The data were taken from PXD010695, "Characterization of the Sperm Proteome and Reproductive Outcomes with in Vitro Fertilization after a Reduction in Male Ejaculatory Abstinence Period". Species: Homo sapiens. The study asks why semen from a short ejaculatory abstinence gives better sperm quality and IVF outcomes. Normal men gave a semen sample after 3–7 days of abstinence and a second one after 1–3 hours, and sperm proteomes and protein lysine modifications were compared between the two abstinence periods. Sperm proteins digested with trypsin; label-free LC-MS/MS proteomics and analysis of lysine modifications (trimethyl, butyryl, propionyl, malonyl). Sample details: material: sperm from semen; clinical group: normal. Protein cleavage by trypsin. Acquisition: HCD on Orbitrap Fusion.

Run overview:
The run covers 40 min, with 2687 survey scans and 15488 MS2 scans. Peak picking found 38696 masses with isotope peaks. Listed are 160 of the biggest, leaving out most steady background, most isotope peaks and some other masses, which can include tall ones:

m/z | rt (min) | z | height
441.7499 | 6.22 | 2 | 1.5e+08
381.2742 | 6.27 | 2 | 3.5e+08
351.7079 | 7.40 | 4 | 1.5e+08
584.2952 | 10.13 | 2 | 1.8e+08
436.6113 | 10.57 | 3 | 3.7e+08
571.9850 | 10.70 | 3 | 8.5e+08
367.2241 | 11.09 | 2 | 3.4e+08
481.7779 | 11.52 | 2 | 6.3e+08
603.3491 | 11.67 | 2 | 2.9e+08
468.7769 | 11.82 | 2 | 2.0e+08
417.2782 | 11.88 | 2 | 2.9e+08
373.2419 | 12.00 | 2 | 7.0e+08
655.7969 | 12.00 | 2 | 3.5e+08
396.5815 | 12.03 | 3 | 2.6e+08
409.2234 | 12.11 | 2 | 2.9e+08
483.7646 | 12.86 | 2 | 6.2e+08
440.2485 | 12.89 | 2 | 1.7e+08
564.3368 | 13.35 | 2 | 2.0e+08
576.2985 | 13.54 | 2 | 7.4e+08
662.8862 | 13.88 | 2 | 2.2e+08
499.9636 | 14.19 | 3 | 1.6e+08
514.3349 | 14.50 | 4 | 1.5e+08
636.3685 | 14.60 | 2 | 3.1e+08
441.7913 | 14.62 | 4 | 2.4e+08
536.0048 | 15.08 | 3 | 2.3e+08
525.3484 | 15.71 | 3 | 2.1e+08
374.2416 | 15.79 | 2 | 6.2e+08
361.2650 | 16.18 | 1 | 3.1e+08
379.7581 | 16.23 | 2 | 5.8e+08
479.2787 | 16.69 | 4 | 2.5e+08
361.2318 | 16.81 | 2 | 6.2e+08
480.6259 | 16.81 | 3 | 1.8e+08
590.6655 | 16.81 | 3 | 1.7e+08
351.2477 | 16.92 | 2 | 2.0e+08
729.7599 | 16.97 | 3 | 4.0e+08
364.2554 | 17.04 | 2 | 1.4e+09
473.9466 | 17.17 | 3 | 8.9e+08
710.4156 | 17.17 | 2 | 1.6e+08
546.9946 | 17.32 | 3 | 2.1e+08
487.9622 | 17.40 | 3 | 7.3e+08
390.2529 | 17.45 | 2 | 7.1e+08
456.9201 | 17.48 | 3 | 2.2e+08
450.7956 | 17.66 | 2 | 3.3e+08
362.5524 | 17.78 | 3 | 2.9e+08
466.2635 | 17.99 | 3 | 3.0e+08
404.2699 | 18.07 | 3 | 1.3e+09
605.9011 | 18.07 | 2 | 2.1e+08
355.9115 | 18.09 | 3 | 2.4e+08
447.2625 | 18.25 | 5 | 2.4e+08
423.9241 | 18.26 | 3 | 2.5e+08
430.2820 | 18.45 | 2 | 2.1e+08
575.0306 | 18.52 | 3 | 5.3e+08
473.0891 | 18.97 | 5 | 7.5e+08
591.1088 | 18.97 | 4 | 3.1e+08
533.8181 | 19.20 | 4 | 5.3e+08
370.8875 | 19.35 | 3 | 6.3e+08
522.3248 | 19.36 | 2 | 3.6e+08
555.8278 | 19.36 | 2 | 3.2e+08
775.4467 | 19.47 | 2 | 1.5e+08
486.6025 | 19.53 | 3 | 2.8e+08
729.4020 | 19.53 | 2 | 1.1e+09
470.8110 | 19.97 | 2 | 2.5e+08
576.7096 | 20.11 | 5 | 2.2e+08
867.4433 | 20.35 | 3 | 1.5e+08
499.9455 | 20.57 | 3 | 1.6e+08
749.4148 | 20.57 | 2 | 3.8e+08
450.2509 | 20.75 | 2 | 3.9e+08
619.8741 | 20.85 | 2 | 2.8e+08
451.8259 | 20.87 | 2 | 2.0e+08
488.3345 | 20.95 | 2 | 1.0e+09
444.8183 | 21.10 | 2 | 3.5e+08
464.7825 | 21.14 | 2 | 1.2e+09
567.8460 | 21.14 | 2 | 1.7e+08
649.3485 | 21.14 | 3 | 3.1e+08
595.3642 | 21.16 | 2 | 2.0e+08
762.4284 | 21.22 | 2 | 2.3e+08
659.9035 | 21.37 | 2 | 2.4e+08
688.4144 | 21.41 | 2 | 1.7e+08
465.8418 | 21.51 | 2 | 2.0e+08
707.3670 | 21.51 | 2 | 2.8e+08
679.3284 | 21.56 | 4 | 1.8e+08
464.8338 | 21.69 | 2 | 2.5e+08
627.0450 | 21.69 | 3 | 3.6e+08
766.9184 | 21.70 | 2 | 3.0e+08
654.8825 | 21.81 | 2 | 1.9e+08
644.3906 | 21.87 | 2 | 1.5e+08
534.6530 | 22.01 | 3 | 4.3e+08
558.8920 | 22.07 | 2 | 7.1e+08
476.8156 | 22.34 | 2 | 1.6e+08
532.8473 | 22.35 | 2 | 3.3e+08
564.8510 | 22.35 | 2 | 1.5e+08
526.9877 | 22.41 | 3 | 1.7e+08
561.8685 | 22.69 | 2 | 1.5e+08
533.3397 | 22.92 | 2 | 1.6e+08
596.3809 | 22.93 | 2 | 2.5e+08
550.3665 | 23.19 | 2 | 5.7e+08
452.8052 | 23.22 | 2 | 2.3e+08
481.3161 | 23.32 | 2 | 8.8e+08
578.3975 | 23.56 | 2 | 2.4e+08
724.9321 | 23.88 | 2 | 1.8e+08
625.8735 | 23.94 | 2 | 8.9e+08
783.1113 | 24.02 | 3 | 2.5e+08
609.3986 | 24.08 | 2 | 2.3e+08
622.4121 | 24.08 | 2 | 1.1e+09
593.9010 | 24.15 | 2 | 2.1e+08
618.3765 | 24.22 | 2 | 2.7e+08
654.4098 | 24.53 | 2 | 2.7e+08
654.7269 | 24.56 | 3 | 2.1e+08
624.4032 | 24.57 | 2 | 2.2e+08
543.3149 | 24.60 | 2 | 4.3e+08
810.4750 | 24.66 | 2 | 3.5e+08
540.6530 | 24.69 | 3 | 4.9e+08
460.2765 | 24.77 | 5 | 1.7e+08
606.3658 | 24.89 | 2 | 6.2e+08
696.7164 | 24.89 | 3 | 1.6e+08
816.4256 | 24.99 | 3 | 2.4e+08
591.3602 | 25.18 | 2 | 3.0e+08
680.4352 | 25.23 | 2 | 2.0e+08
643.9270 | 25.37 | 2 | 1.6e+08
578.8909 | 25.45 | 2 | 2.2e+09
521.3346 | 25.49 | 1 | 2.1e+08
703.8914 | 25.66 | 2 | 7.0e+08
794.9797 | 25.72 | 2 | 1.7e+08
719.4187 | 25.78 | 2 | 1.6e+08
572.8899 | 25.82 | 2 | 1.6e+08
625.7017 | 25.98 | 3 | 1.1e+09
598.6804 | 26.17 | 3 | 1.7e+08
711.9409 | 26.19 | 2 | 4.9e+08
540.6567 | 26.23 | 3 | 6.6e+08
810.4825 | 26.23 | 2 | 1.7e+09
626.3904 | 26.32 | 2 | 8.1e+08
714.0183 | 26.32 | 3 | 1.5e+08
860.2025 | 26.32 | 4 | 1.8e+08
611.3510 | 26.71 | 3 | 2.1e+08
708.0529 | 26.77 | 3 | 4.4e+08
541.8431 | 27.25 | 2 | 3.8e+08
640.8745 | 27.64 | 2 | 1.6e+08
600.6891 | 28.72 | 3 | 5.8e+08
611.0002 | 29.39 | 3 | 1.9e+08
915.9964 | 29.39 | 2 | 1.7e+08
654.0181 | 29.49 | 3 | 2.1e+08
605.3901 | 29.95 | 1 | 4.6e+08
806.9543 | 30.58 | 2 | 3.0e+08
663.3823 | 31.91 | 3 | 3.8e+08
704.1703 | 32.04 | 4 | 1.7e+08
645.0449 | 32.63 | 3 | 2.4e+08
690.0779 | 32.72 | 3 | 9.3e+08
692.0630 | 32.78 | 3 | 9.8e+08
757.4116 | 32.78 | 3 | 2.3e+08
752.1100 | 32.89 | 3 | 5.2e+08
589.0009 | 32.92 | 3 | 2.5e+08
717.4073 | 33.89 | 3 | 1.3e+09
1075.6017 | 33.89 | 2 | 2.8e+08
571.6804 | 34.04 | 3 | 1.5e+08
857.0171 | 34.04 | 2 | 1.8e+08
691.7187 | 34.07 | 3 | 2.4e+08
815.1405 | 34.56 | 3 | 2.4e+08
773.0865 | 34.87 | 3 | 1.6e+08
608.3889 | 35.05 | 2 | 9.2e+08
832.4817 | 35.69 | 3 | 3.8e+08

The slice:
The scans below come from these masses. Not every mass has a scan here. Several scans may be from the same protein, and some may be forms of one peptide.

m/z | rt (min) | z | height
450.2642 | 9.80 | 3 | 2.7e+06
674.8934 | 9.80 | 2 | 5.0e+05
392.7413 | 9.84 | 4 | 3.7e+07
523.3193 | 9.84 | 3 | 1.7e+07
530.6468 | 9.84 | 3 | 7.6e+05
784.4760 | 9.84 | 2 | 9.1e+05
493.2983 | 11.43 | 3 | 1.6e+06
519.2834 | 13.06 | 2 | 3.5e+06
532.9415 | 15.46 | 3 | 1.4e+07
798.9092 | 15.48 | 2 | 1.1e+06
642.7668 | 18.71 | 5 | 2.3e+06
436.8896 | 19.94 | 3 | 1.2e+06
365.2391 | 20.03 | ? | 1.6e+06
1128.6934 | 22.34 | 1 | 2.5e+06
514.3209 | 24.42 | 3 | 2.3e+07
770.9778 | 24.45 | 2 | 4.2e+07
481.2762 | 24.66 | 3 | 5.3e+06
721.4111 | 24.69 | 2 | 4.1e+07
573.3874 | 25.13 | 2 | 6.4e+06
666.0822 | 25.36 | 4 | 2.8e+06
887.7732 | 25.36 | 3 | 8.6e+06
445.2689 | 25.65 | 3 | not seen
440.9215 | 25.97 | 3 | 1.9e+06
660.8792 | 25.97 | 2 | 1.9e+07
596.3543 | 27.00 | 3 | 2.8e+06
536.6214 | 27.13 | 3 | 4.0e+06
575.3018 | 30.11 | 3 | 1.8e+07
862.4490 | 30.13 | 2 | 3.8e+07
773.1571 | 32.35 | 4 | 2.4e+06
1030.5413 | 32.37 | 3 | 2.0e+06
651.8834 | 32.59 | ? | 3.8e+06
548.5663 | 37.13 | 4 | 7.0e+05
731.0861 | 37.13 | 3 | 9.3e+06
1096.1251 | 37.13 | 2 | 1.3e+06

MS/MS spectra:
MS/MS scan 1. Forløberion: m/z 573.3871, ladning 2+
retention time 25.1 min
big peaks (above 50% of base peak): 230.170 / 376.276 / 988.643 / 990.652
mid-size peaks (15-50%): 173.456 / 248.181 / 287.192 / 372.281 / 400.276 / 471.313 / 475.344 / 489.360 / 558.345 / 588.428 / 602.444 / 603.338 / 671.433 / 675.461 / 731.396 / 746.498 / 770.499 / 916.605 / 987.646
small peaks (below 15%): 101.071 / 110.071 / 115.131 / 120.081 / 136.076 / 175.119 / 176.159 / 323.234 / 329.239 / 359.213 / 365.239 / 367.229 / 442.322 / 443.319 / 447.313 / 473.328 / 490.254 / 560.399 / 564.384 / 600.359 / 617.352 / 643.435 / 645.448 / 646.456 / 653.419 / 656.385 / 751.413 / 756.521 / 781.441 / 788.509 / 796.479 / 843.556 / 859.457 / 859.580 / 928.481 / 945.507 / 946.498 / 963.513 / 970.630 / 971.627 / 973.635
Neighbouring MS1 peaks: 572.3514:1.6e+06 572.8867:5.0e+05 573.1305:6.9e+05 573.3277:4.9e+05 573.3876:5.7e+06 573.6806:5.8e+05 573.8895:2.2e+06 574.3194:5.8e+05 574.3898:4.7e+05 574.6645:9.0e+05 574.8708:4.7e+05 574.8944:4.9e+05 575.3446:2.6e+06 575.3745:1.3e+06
Candidate: (tmt)-GLASLVK(tmt), probability 99%
Assignments: 376.276: y1, 475.344: y2, 588.428: y3, 675.461: y4, 746.498: y5, 859.580: y6, 287.192: b1, 400.276: b2, 471.313: b3, 558.345: b4, 671.433: b5, 770.499: b6, 365.239: y5-NH3(2+), 653.419: b5-H2O, 372.281: a2, 443.319: a3, 643.435: a5, 564.384: p-H2O(2+), 230.170: cleaved tag

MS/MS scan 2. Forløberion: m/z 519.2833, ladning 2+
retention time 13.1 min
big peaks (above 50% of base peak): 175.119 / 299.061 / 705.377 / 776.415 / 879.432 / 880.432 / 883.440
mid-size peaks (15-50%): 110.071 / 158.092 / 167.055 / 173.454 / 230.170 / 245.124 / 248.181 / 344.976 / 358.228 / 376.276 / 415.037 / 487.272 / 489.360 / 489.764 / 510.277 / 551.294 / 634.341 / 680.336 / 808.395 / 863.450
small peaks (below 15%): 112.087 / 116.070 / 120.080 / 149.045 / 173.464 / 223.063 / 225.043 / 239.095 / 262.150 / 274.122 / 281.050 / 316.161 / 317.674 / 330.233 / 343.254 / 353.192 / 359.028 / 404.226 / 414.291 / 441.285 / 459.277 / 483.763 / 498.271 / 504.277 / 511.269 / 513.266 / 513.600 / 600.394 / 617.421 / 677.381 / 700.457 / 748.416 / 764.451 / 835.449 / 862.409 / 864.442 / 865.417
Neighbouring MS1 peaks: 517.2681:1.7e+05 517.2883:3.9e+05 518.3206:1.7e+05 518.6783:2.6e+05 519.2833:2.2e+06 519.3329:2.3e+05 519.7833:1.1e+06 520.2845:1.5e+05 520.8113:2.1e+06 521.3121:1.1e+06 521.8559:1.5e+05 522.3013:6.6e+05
Candidate: (tmt)-QEFAASR, probability 99%
Assignments: 175.119: y1, 262.150: y2, 404.226: y4, 551.294: y5, 680.336: y6, 358.228: b1, 487.272: b2, 634.341: b3, 705.377: b4, 776.415: b5, 863.450: b6, 158.092: y1-NH3, 245.124: y2-NH3, 316.161: y3-NH3, 330.233: a1, 459.277: a2, 677.381: a4, 748.416: a5, 835.449: a6, 510.277: p-H2O(2+), 112.087: R-NH3 immonium, 120.080: F immonium, 230.170: cleaved tag

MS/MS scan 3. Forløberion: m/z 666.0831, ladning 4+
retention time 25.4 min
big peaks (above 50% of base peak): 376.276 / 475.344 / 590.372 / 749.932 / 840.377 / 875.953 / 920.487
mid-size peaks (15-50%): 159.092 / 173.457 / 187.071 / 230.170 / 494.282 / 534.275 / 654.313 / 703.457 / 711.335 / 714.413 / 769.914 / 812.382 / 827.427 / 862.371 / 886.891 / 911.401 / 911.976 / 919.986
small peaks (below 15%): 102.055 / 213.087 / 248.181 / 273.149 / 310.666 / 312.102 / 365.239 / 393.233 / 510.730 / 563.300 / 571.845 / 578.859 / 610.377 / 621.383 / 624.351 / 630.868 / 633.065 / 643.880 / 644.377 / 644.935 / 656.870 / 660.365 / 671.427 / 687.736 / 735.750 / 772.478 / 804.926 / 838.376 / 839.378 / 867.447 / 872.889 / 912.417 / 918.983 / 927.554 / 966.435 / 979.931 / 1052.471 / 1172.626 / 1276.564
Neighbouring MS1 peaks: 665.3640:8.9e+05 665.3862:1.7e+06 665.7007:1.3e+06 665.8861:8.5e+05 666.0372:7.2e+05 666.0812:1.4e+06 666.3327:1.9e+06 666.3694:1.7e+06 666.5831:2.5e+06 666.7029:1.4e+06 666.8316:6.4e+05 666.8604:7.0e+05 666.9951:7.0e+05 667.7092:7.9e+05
Candidate: (tmt)-YTC(cam)GEAPDYDRSQWLDVK(tmt), probability 99%
Assignments: 376.276: y1, 475.344: y2, 590.372: y3, 703.457: y4, 630.868: y8(2+), 769.914: y10(2+), 827.427: y11(2+), 875.953: y12(2+), 393.233: b1, 494.282: b2, 654.313: b3, 711.335: b4, 840.377: b5, 886.891: b13(2+), 979.931: b14(2+), 867.447: y12-NH3(2+), 365.239: a1, 812.382: a5, 187.071: int. GE, 213.087: int. PD, 102.055: E immonium, 159.092: W immonium, 230.170: cleaved tag

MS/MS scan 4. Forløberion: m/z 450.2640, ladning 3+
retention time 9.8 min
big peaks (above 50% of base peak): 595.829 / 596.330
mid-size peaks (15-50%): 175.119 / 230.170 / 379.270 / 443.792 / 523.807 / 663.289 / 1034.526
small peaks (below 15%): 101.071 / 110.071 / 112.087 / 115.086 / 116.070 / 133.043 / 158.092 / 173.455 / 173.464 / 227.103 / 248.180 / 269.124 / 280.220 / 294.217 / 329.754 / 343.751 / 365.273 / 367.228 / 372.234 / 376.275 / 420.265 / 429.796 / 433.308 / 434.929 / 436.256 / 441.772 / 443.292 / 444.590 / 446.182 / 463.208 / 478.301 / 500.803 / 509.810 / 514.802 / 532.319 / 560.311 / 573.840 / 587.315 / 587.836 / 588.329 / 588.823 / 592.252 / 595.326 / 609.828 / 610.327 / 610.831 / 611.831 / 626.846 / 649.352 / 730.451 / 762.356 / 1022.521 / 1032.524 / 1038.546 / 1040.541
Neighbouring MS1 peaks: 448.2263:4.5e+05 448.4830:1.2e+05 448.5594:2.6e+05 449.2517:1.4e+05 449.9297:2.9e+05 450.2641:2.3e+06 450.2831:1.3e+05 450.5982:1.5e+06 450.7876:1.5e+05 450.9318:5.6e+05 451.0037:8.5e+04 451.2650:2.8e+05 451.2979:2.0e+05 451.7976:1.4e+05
Candidate: (tmt)-K(tmt)VAEC(cam)QR, probability 99%
Assignments: 175.119: y1, 463.208: y3, 592.252: y4, 663.289: y5, 762.356: y6, 294.217: b1(2+), 343.751: b2(2+), 379.270: b3(2+), 443.792: b4(2+), 523.807: b5(2+), 587.836: b6(2+), 158.092: y1-NH3, 446.182: y3-NH3, 514.802: b5-H2O(2+), 444.590: p-NH3(3+), 101.071: Q immonium, 112.087: R-NH3 immonium, 133.043: C(cam) immonium, 230.170: cleaved tag

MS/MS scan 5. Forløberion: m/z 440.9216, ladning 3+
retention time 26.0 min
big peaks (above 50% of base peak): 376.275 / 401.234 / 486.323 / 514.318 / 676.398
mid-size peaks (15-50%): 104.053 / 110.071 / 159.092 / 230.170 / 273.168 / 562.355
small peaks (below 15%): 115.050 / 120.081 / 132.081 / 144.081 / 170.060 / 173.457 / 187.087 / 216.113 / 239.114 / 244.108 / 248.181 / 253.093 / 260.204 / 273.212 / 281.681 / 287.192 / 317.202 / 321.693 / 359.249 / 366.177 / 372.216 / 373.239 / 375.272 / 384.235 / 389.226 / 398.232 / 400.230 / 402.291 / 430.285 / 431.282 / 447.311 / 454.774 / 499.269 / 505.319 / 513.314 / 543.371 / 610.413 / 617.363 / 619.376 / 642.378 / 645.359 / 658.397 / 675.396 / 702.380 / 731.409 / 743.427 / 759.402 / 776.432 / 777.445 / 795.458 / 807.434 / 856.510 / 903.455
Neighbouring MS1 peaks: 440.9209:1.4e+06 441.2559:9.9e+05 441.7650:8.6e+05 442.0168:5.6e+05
Candidate: (tmt)-GNLMGGWK(tmt), probability 99%
Assignments: 376.275: y1, 562.355: y2, 281.681: y2(2+), 619.376: y3, 676.398: y4, 807.434: y5, 287.192: b1, 401.234: b2, 514.318: b3, 645.359: b4, 702.380: b5, 759.402: b6, 359.249: y1-NH3, 273.168: y2-NH3(2+), 373.239: a2, 486.323: a3, 617.363: a4, 731.409: a6, 115.050: int. GG, 216.113: int. GW-CO, 244.108: int. GW, 104.053: M immonium, 159.092: W immonium, 230.170: cleaved tag

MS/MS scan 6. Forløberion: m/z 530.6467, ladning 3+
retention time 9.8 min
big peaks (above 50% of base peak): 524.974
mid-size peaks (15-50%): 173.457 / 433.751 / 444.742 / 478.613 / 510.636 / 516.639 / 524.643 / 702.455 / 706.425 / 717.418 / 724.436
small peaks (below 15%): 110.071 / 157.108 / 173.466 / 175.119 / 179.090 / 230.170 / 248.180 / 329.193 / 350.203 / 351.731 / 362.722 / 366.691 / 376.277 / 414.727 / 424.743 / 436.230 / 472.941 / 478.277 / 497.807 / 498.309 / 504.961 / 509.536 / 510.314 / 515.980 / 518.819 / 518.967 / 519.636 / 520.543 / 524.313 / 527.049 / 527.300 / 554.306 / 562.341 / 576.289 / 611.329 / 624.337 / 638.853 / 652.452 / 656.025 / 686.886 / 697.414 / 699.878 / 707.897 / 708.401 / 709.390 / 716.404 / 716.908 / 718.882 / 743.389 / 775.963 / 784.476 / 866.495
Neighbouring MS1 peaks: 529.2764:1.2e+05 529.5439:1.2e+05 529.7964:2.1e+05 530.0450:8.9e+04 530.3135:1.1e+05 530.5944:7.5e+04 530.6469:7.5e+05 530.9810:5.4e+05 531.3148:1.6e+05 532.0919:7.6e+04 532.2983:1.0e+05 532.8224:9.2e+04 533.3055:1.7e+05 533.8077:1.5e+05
Candidate: no confident match

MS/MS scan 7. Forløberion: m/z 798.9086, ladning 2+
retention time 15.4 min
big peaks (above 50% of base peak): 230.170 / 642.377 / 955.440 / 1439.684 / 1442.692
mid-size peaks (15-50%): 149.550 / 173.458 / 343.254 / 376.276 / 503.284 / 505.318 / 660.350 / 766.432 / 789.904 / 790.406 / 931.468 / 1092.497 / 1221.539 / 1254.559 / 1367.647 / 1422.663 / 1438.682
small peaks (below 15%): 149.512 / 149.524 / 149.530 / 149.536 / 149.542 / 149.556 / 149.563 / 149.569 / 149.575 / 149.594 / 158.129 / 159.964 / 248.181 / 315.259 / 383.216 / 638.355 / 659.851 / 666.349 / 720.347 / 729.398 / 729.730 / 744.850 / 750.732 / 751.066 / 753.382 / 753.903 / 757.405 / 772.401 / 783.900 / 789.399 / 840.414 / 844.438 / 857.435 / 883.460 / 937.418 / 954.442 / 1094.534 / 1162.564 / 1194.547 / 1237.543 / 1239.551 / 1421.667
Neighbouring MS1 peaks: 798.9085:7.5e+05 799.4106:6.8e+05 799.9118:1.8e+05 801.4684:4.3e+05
Candidate: (tmt)-LC(cam)YSSDHEK(tmt), probability 99%
Assignments: 376.276: y1, 505.318: y2, 642.377: y3, 757.405: y4, 844.438: y5, 931.468: y6, 1094.534: y7, 1254.559: y8, 343.254: b1, 503.284: b2, 666.349: b3, 753.382: b4, 840.414: b5, 955.440: b6, 1092.497: b7, 1221.539: b8, 1237.543: y8-NH3, 315.259: a1, 638.355: a3, 789.904: p-H2O(2+), 230.170: cleaved tag, 790.406: p-H2O(2+) 13C

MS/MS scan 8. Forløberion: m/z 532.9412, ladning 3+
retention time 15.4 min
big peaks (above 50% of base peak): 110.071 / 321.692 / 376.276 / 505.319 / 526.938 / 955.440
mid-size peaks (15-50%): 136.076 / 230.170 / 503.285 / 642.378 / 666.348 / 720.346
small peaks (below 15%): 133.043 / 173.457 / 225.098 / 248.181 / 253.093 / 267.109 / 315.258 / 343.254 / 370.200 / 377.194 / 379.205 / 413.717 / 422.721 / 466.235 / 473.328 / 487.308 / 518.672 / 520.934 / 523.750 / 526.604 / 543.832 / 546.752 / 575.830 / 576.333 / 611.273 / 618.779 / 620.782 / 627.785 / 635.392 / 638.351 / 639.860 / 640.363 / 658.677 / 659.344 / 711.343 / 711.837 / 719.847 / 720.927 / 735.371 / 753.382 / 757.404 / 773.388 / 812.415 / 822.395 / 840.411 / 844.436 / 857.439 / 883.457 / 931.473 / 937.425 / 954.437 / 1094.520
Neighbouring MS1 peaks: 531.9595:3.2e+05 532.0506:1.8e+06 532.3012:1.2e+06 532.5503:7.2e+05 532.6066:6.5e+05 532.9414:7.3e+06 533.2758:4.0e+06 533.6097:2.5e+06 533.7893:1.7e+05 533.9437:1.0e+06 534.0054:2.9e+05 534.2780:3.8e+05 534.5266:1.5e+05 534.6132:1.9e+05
The same neutral mass as scan 7, in a different charge state and at about the same time. Shared peaks include scan 7's b5, b6, y1, y2, y3, y4, y5 and y6.
Candidate: (tmt)-LC(cam)YSSDHEK(tmt), probability 99%
Assignments: 376.276: y1, 505.319: y2, 642.378: y3, 321.692: y3(2+), 757.404: y4, 379.205: y4(2+), 844.436: y5, 422.721: y5(2+), 931.473: y6, 466.235: y6(2+), 627.785: y8(2+), 343.254: b1, 503.285: b2, 666.348: b3, 753.382: b4, 840.411: b5, 955.440: b6, 546.752: b7(2+), 611.273: b8(2+), 487.308: y2-H2O, 370.200: y4-H2O(2+), 413.717: y5-H2O(2+), 618.779: y8-H2O(2+), 735.371: b4-H2O, 822.395: b5-H2O, 937.425: b6-H2O, 315.258: a1, 638.351: a3, 812.415: a5, 526.938: p-H2O(3+), 225.098: int. DH-CO, 253.093: int. DH, 267.109: int. HE, 110.071: H immonium, 133.043: C(cam) immonium, 136.076: Y immonium, 230.170: cleaved tag

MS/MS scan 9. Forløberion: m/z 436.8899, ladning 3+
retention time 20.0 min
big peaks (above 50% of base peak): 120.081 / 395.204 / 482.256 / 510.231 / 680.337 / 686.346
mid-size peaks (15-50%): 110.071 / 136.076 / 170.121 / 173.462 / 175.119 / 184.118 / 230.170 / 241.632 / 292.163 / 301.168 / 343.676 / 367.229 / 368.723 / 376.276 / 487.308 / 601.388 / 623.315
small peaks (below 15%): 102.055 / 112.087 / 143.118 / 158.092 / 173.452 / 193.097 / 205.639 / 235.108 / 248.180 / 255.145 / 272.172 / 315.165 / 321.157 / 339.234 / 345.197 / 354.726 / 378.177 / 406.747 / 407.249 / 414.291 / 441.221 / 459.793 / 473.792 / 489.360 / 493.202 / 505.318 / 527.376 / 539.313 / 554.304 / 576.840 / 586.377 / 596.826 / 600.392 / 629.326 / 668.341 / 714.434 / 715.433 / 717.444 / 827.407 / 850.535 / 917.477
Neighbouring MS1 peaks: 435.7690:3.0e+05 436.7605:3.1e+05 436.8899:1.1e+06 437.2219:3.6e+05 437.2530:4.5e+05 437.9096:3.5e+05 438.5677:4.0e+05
Candidate: (tmt)-HDFGLDGYR, probability 99%
Assignments: 175.119: y1, 395.204: y3, 510.231: y4, 623.315: y5, 680.337: y6, 827.407: y7, 367.229: b1, 184.118: b1(2+), 482.256: b2, 241.632: b2(2+), 629.326: b3, 315.165: b3(2+), 686.346: b4, 343.676: b4(2+), 158.092: y1-NH3, 321.157: y2-NH3, 378.177: y3-NH3, 493.202: y4-NH3, 668.341: b4-H2O, 339.234: a1, 110.071: H immonium, 112.087: R-NH3 immonium, 120.081: F immonium, 136.076: Y immonium, 230.170: cleaved tag

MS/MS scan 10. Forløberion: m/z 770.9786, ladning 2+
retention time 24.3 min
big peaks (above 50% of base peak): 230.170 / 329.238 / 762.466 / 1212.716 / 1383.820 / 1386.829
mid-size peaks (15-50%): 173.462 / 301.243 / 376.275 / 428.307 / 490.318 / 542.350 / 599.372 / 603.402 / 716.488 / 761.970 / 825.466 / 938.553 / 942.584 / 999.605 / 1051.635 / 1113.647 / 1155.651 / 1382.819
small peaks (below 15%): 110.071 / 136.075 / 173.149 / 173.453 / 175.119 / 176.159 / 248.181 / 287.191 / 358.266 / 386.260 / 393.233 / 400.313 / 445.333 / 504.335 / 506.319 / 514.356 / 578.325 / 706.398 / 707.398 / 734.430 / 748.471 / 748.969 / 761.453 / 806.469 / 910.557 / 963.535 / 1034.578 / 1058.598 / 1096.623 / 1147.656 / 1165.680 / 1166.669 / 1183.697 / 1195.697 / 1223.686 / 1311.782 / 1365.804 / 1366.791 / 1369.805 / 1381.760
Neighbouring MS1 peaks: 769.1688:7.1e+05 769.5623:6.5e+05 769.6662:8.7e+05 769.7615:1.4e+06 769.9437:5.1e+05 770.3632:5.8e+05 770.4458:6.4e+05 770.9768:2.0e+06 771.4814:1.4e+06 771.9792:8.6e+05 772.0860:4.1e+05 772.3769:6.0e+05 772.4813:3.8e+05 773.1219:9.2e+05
Candidate: (tmt)-VVNGPEILNK(tmt), probability 99%
Assignments: 376.275: y1, 490.318: y2, 603.402: y3, 716.488: y4, 942.584: y6, 999.605: y7, 1113.647: y8, 1212.716: y9, 329.238: b1, 428.307: b2, 542.350: b3, 599.372: b4, 825.466: b6, 938.553: b7, 1051.635: b8, 1165.680: b9, 358.266: y1-H2O, 1096.623: y8-NH3, 1195.697: y9-NH3, 301.243: a1, 400.313: a2, 514.356: a3, 910.557: a7, 761.970: p-H2O(2+), 762.466: p-NH3(2+), 230.170: cleaved tag

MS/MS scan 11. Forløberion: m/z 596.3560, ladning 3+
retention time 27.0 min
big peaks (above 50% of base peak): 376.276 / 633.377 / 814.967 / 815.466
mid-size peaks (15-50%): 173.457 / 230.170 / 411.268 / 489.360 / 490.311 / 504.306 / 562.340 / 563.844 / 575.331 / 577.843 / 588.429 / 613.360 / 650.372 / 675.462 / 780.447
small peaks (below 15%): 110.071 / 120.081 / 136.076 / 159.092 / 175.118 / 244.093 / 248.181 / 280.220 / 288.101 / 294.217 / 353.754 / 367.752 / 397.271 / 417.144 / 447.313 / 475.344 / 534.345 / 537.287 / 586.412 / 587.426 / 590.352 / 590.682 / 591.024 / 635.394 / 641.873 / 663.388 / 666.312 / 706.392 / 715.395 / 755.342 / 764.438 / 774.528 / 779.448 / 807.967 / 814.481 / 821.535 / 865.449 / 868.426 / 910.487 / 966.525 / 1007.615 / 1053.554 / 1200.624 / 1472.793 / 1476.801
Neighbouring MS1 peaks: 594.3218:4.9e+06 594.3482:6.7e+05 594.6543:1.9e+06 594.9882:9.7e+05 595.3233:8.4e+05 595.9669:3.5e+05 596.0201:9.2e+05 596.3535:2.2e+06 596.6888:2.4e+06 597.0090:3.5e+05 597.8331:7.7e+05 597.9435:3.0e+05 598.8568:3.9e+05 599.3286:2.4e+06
Candidate: (tmt)-K(tmt)FSWFAGEK(tmt), probability 99%
Assignments: 376.276: y1, 562.340: y3, 633.377: y4, 780.447: y5, 966.525: y6, 1053.554: y7, 1200.624: y8, 587.426: b1, 294.217: b1(2+), 367.752: b2(2+), 821.535: b3, 411.268: b3(2+), 1007.615: b4, 504.306: b4(2+), 577.843: b5(2+), 613.360: b6(2+), 641.873: b7(2+), 706.392: b8(2+), 590.352: p-H2O(3+), 590.682: p-NH3(3+), 120.081: F immonium, 159.092: W immonium, 230.170: cleaved tag

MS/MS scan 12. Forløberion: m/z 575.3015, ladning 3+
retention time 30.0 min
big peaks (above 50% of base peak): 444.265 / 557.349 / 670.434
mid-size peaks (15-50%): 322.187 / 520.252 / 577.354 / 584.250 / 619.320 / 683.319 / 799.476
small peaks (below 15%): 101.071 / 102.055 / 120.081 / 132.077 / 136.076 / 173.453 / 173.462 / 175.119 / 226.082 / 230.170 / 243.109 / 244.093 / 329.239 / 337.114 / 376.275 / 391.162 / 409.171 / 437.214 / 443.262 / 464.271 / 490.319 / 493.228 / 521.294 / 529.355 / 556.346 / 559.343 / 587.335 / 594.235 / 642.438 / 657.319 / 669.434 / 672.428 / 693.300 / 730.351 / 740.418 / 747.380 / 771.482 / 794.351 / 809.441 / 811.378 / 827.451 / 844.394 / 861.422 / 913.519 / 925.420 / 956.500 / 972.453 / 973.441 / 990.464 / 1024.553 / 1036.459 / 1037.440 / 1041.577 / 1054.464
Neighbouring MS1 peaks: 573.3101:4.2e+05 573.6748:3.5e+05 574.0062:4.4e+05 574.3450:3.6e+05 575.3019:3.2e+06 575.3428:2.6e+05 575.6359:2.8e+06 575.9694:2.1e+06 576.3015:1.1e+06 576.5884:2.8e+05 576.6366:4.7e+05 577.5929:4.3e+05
Candidate: (tmt)-VDIIENQVM(ox)DFR, probability 99%
Assignments: 175.119: y1, 322.187: y2, 437.214: y3, 584.250: y4, 683.319: y5, 811.378: y6, 925.420: y7, 1054.464: y8, 329.239: b1, 444.265: b2, 557.349: b3, 670.434: b4, 799.476: b5, 913.519: b6, 1041.577: b7, 520.252: y4-CH4SO, 619.320: y5-CH4SO, 747.380: y6-CH4SO, 794.351: y6-NH3, 861.422: y7-CH4SO, 990.464: y8-CH4SO, 1036.459: y8-H2O, 1037.440: y8-NH3, 1024.553: b7-NH3, 529.355: a3, 642.438: a4, 771.482: a5, 226.082: int. EN-H2O, 243.109: int. NQ, 244.093: int. EN, 101.071: Q immonium, 102.055: E immonium, 120.081: F immonium, 230.170: cleaved tag

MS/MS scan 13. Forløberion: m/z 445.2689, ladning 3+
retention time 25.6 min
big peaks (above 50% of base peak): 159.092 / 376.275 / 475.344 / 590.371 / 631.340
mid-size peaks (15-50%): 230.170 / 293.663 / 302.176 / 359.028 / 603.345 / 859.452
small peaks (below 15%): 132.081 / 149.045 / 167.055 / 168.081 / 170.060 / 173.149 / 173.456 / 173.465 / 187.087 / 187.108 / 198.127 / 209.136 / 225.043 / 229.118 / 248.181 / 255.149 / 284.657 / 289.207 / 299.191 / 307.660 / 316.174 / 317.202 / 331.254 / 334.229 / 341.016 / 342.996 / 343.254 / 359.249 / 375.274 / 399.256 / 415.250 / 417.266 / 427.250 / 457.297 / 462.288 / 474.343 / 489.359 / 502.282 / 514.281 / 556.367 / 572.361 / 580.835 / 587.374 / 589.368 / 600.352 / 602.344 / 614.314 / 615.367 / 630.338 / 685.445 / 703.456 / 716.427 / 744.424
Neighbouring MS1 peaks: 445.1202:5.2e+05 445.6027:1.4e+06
Relative to scan 3, the neutral mass is about 1327.52 Da lighter. The peaks in common include scan 3's y1, y2, y3 and y4.
Candidate: (tmt)-SQWLDVK(tmt), probability 99%
Assignments: 376.275: y1, 475.344: y2, 590.371: y3, 703.456: y4, 317.202: b1, 631.340: b3, 744.424: b4, 859.452: b5, 359.249: y1-NH3, 572.361: y3-H2O, 685.445: y4-H2O, 427.250: b2-H2O, 614.314: b3-NH3, 289.207: a1, 417.266: a2, 603.345: a3, 716.427: a4, 229.118: int. LD, 159.092: W immonium, 230.170: cleaved tag

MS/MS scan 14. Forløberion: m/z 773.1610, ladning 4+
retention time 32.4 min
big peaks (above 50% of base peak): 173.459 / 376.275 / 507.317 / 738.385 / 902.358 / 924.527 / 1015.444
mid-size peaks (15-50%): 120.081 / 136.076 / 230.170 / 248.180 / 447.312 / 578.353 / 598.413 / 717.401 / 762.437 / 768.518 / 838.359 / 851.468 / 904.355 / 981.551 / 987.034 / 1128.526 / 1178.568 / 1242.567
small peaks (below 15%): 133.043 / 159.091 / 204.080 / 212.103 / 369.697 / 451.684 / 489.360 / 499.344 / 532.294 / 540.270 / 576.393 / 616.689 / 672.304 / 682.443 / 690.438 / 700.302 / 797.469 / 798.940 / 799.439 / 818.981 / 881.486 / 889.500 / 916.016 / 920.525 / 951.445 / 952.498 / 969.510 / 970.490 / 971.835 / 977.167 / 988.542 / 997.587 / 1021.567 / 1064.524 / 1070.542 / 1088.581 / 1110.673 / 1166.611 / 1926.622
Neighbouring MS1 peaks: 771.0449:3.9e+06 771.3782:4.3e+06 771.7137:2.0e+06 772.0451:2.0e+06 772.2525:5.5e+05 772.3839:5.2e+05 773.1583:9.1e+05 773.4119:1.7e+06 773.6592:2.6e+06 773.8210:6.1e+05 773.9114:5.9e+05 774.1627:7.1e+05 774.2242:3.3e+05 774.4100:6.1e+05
Candidate: (tmt)-M(ox)YC(cam)SDLLNPNLK(tmt)DTVIC(cam)AMK(tmt), probability 99%
Assignments: 376.275: y1, 507.317: y2, 578.353: y3, 738.385: y4, 369.697: y4(2+), 851.468: y5, 1166.611: y8, 762.437: y9(2+), 818.981: y10(2+), 924.527: y12(2+), 616.689: y12(3+), 981.551: y13(2+), 540.270: b2, 700.302: b3, 902.358: b5, 1015.444: b6, 1128.526: b7, 1242.567: b8, 1070.542: b14(2+), 916.016: y12-NH3(2+), 838.359: b5-CH4SO, 951.445: b6-CH4SO, 1064.524: b7-CH4SO, 1178.568: b8-CH4SO, 672.304: a3, 212.103: int. NP, 682.443: int. PNLK(tmt), 797.469: int. PNLK(tmt)D, 133.043: C(cam) immonium, 136.076: Y immonium, 230.170: cleaved tag

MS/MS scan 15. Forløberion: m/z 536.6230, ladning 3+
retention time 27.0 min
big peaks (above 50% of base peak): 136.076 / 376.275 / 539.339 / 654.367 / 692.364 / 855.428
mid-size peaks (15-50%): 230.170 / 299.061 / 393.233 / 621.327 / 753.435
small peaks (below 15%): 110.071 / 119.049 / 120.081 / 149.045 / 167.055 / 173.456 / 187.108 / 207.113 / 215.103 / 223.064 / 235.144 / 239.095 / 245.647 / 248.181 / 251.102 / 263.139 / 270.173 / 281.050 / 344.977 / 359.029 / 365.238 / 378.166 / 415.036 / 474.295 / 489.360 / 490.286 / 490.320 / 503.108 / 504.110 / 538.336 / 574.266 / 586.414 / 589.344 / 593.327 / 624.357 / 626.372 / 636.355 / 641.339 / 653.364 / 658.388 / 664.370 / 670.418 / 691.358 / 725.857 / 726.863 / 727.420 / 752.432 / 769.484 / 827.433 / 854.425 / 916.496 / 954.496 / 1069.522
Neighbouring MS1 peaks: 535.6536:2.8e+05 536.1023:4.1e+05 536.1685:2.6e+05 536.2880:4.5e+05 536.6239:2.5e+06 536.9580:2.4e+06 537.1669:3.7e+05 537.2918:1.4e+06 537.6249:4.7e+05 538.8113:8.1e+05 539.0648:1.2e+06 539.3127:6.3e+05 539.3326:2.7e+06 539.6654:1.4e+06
Candidate: (tmt)-YPMAYVDYK(tmt), probability 99%
Assignments: 376.275: y1, 539.339: y2, 270.173: y2(2+), 654.367: y3, 753.435: y4, 916.496: y5, 393.233: b1, 490.286: b2, 621.327: b3, 692.364: b4, 855.428: b5, 954.496: b6, 1069.522: b7, 636.355: y3-H2O, 365.238: a1, 593.327: a3, 664.370: a4, 827.433: a5, 187.108: int. VD-CO, 215.103: int. VD, 235.144: int. YV-CO, 263.139: int. YV, 378.166: int. YVD, 136.076: Y immonium, 230.170: cleaved tag

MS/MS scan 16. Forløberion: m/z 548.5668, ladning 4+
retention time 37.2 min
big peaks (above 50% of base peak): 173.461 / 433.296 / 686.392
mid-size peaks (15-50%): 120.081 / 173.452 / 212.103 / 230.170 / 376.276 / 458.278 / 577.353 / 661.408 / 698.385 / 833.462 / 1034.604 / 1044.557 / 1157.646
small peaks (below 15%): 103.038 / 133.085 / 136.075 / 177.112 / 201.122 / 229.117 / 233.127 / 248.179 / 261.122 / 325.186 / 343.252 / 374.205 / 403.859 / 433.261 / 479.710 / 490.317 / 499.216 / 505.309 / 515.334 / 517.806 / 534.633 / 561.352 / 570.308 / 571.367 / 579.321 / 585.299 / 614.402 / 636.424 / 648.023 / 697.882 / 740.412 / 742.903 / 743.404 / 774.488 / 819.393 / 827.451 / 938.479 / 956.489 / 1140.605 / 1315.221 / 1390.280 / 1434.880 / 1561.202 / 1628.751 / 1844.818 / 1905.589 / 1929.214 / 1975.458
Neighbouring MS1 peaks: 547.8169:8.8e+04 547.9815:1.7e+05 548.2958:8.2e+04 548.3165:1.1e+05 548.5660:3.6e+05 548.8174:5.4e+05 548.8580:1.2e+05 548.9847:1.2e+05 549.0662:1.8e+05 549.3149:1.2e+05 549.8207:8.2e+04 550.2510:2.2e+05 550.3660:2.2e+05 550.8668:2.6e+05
Candidate: (tmt)-LDLDFPNLPYLLDGK(tmt), probability 99%
Assignments: 376.276: y1, 433.296: y2, 661.408: y4, 774.488: y5, 1034.604: y7, 517.806: y7(2+), 343.252: b1, 458.278: b2, 571.367: b3, 686.392: b4, 833.462: b5, 1044.557: b7, 1157.646: b8, 1140.605: b8-NH3, 201.122: int. DL-CO, 212.103: int. PN, 229.117: int. DL, 233.127: int. PY-CO, 261.122: int. PY, 325.186: int. PNL, 374.205: int. LPY, 585.299: int. PNLPY, 698.385: int. PNLPYL, 120.081: F immonium, 136.075: Y immonium, 230.170: cleaved tag

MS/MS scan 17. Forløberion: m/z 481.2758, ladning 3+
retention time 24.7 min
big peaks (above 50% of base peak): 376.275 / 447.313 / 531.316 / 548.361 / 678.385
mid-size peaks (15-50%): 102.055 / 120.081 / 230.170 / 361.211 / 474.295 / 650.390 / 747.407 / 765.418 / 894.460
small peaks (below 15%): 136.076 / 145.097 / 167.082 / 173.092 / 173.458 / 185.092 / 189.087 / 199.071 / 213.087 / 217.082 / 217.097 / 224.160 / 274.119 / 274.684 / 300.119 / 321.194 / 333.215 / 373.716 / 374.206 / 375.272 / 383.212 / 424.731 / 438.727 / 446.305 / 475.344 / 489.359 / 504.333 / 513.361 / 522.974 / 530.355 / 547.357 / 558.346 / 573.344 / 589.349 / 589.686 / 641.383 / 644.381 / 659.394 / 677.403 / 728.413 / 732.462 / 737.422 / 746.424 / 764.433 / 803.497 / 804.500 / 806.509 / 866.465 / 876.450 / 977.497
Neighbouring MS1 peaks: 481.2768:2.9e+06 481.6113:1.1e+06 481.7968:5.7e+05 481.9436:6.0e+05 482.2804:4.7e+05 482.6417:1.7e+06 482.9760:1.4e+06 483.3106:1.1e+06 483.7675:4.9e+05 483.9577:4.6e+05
Candidate: (tmt)-MIGFSETAK(tmt), probability 99%
Assignments: 376.275: y1, 447.313: y2, 224.160: y2(2+), 548.361: y3, 274.684: y3(2+), 677.403: y4, 764.433: y5, 361.211: b1, 474.295: b2, 531.316: b3, 678.385: b4, 765.418: b5, 894.460: b6, 530.355: y3-H2O, 659.394: y4-H2O, 746.424: y5-H2O, 373.716: y5-H2O(2+), 374.206: y5-NH3(2+), 747.407: b5-H2O, 876.450: b6-H2O, 977.497: b7-H2O, 333.215: a1, 446.305: a2, 650.390: a4, 737.422: a5, 866.465: a6, 145.097: int. TA-CO, 173.092: int. TA, 189.087: int. SE-CO, 199.071: int. SE-H2O, 217.082: int. SE, 102.055: E immonium, 120.081: F immonium, 230.170: cleaved tag

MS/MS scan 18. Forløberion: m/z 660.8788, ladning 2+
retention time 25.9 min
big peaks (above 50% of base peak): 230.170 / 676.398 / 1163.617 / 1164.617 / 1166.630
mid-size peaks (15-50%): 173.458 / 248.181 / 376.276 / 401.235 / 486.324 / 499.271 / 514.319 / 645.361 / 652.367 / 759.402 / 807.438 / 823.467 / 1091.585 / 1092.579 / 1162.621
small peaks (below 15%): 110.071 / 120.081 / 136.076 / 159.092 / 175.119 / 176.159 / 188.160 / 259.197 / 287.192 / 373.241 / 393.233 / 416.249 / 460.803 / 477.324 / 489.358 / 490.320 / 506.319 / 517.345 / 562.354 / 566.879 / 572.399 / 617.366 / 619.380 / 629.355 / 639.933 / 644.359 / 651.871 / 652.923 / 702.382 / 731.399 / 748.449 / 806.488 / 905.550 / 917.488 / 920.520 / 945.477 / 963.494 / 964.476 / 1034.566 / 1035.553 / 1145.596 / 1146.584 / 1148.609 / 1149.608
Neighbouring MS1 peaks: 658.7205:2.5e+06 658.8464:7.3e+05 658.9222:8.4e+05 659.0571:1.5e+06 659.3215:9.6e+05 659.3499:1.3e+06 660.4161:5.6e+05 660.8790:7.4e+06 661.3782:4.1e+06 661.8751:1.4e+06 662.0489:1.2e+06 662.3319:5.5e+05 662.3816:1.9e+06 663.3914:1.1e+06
Same neutral mass as scan 5, in a different charge state and at about the same time. The peaks in common include scan 5's b4, b5, b6, y1, y2, y3, y4 and y5.
Candidate: (tmt)-GNLMGGWK(tmt), probability 99%
Assignments: 376.276: y1, 562.354: y2, 619.380: y3, 676.398: y4, 807.438: y5, 920.520: y6, 1034.566: y7, 287.192: b1, 401.235: b2, 514.319: b3, 645.361: b4, 702.382: b5, 759.402: b6, 945.477: b7, 259.197: a1, 373.241: a2, 486.324: a3, 617.366: a4, 917.488: a7, 651.871: p-H2O(2+), 652.367: p-NH3(2+), 159.092: W immonium, 230.170: cleaved tag

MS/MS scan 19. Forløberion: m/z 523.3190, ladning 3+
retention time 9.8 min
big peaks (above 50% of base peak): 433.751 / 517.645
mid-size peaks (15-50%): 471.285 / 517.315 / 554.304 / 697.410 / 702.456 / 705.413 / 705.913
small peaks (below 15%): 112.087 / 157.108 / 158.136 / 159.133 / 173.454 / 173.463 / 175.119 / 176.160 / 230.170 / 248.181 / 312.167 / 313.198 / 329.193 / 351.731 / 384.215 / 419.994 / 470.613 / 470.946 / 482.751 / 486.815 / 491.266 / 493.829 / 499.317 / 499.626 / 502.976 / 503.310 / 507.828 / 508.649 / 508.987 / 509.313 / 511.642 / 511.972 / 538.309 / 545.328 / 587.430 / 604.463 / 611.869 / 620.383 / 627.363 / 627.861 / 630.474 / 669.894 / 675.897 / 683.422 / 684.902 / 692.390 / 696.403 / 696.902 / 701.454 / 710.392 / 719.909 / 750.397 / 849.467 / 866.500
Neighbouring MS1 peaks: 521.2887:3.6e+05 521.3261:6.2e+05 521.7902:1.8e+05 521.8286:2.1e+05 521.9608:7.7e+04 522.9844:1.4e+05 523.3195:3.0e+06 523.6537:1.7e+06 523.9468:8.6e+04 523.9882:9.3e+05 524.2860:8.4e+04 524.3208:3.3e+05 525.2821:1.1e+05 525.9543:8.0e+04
Candidate: (tmt)-K(tmt)DVGRPQPGR, probability 99%
Assignments: 175.119: y1, 329.193: y3, 554.304: y5, 384.215: y7(2+), 866.500: y8, 433.751: y8(2+), 491.266: y9(2+), 587.430: b1, 702.456: b2, 351.731: b2(2+), 507.828: b5(2+), 620.383: b7(2+), 157.108: y1-H2O, 312.167: y3-NH3, 750.397: y7-NH3, 849.467: y8-NH3, 482.751: y9-NH3(2+), 499.317: b5-NH3(2+), 611.869: b7-NH3(2+), 517.315: p-H2O(3+), 517.645: p-NH3(3+), 313.198: int. VGR, 112.087: R-NH3 immonium, 230.170: cleaved tag

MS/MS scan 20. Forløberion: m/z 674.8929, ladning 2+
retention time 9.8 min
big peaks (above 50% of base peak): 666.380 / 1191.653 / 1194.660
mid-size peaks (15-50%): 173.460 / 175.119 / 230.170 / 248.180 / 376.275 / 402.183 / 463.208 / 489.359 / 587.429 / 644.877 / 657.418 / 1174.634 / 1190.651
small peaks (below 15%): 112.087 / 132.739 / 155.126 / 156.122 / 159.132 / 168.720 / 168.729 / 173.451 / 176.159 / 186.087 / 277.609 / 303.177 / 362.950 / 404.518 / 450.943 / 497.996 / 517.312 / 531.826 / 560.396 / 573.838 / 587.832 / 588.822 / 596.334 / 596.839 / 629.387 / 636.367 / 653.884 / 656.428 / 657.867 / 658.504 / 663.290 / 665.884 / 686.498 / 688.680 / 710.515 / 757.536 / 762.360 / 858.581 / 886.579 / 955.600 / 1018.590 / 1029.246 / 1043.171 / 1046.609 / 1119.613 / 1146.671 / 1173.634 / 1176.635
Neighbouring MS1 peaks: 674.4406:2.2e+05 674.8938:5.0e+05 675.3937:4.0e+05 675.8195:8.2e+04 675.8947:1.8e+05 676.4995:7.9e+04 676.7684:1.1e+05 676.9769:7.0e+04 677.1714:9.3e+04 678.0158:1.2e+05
The same neutral mass as scan 4, at another charge and at about the same time. The peaks in common include scan 4's b6(2+), y1, y3, y5 and y6.
Candidate: (tmt)-K(tmt)VAEC(cam)QR, probability 99%
Assignments: 175.119: y1, 303.177: y2, 463.208: y3, 663.290: y5, 762.360: y6, 587.429: b1, 686.498: b2, 757.536: b3, 886.579: b4, 1046.609: b5, 587.832: b6(2+), 658.504: a2, 858.581: a4, 665.884: p-H2O(2+), 666.380: p-NH3(2+), 112.087: R-NH3 immonium, 230.170: cleaved tag

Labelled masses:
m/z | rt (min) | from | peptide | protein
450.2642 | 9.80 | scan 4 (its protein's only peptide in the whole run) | (tmt)-K(tmt)VAEC(cam)QR | CDC37 (rests on one peptide)
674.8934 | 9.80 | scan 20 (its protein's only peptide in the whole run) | (tmt)-K(tmt)VAEC(cam)QR | CDC37 (rests on one peptide)
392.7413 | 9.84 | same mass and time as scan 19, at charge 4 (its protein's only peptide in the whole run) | (tmt)-K(tmt)DVGRPQPGR | TAGLN2 (rests on one peptide)
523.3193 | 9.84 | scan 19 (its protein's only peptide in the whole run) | (tmt)-K(tmt)DVGRPQPGR | TAGLN2 (rests on one peptide)
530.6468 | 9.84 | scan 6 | unlabelled | -
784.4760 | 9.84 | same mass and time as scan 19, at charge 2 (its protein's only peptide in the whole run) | (tmt)-K(tmt)DVGRPQPGR | TAGLN2 (rests on one peptide)
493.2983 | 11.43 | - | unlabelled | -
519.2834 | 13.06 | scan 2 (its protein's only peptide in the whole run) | (tmt)-QEFAASR | PAM16 (or a close relative) (rests on one peptide)
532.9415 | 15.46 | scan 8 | (tmt)-LC(cam)YSSDHEK(tmt) | GSTM3
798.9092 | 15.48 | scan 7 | (tmt)-LC(cam)YSSDHEK(tmt) | GSTM3
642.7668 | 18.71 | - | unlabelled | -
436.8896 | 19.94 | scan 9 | (tmt)-HDFGLDGYR | SPACA3
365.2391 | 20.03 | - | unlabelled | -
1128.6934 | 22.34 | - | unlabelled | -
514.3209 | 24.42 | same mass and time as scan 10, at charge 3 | (tmt)-VVNGPEILNK(tmt) | NSF
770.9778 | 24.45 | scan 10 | (tmt)-VVNGPEILNK(tmt) | NSF
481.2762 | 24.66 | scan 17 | (tmt)-MIGFSETAK(tmt) | NSF
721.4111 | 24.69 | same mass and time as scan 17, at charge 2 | (tmt)-MIGFSETAK(tmt) | NSF
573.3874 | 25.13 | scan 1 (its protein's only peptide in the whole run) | (tmt)-GLASLVK(tmt) | STKLD1 (rests on one peptide)
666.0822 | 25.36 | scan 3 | (tmt)-YTC(cam)GEAPDYDRSQWLDVK(tmt) | GSTM3
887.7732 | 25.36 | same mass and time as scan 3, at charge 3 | (tmt)-YTC(cam)GEAPDYDRSQWLDVK(tmt) | GSTM3
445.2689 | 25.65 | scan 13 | (tmt)-SQWLDVK(tmt) | GSTM3
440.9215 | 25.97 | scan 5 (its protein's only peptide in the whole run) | (tmt)-GNLMGGWK(tmt) | CBLN1 (or a close relative) (rests on one peptide)
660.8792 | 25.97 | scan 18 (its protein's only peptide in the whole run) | (tmt)-GNLMGGWK(tmt) | CBLN1 (or a close relative) (rests on one peptide)
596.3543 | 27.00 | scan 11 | (tmt)-K(tmt)FSWFAGEK(tmt) | GSTM3
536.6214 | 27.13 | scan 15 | (tmt)-YPMAYVDYK(tmt) | TOMM34
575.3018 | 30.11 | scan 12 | (tmt)-VDIIENQVM(ox)DFR | GSTM3
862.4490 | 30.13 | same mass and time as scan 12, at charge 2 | (tmt)-VDIIENQVM(ox)DFR | GSTM3
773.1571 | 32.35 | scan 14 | (tmt)-M(ox)YC(cam)SDLLNPNLK(tmt)DTVIC(cam)AMK(tmt) | SPACA3
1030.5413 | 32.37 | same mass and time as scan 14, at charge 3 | (tmt)-M(ox)YC(cam)SDLLNPNLK(tmt)DTVIC(cam)AMK(tmt) | SPACA3
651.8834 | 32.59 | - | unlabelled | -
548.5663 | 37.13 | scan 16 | (tmt)-LDLDFPNLPYLLDGK(tmt) | GSTM3
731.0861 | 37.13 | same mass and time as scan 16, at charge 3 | (tmt)-LDLDFPNLPYLLDGK(tmt) | GSTM3
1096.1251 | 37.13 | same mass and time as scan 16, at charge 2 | (tmt)-LDLDFPNLPYLLDGK(tmt) | GSTM3

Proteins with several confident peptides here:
- Scans 3, 7, 8, 11, 12, 13 and 16: 6 peptides of Glutathione S-transferase Mu 3 (GSTM3, P21266). These scans cover residues 37-54, 57-71, 101-112, 118-126 and 148-156 of its 225 residues.
- Scans 9 and 14: 2 peptides of Sperm acrosome membrane-associated protein 3 (SPACA3, Q8IXA5). These scans cover residues 100-108 and 164-183 of its 215 residues.
- Scans 10 and 17: 2 peptides of Vesicle-fusing ATPase (NSF, P46459). These scans cover residues 284-293 and 573-581 of its 744 residues.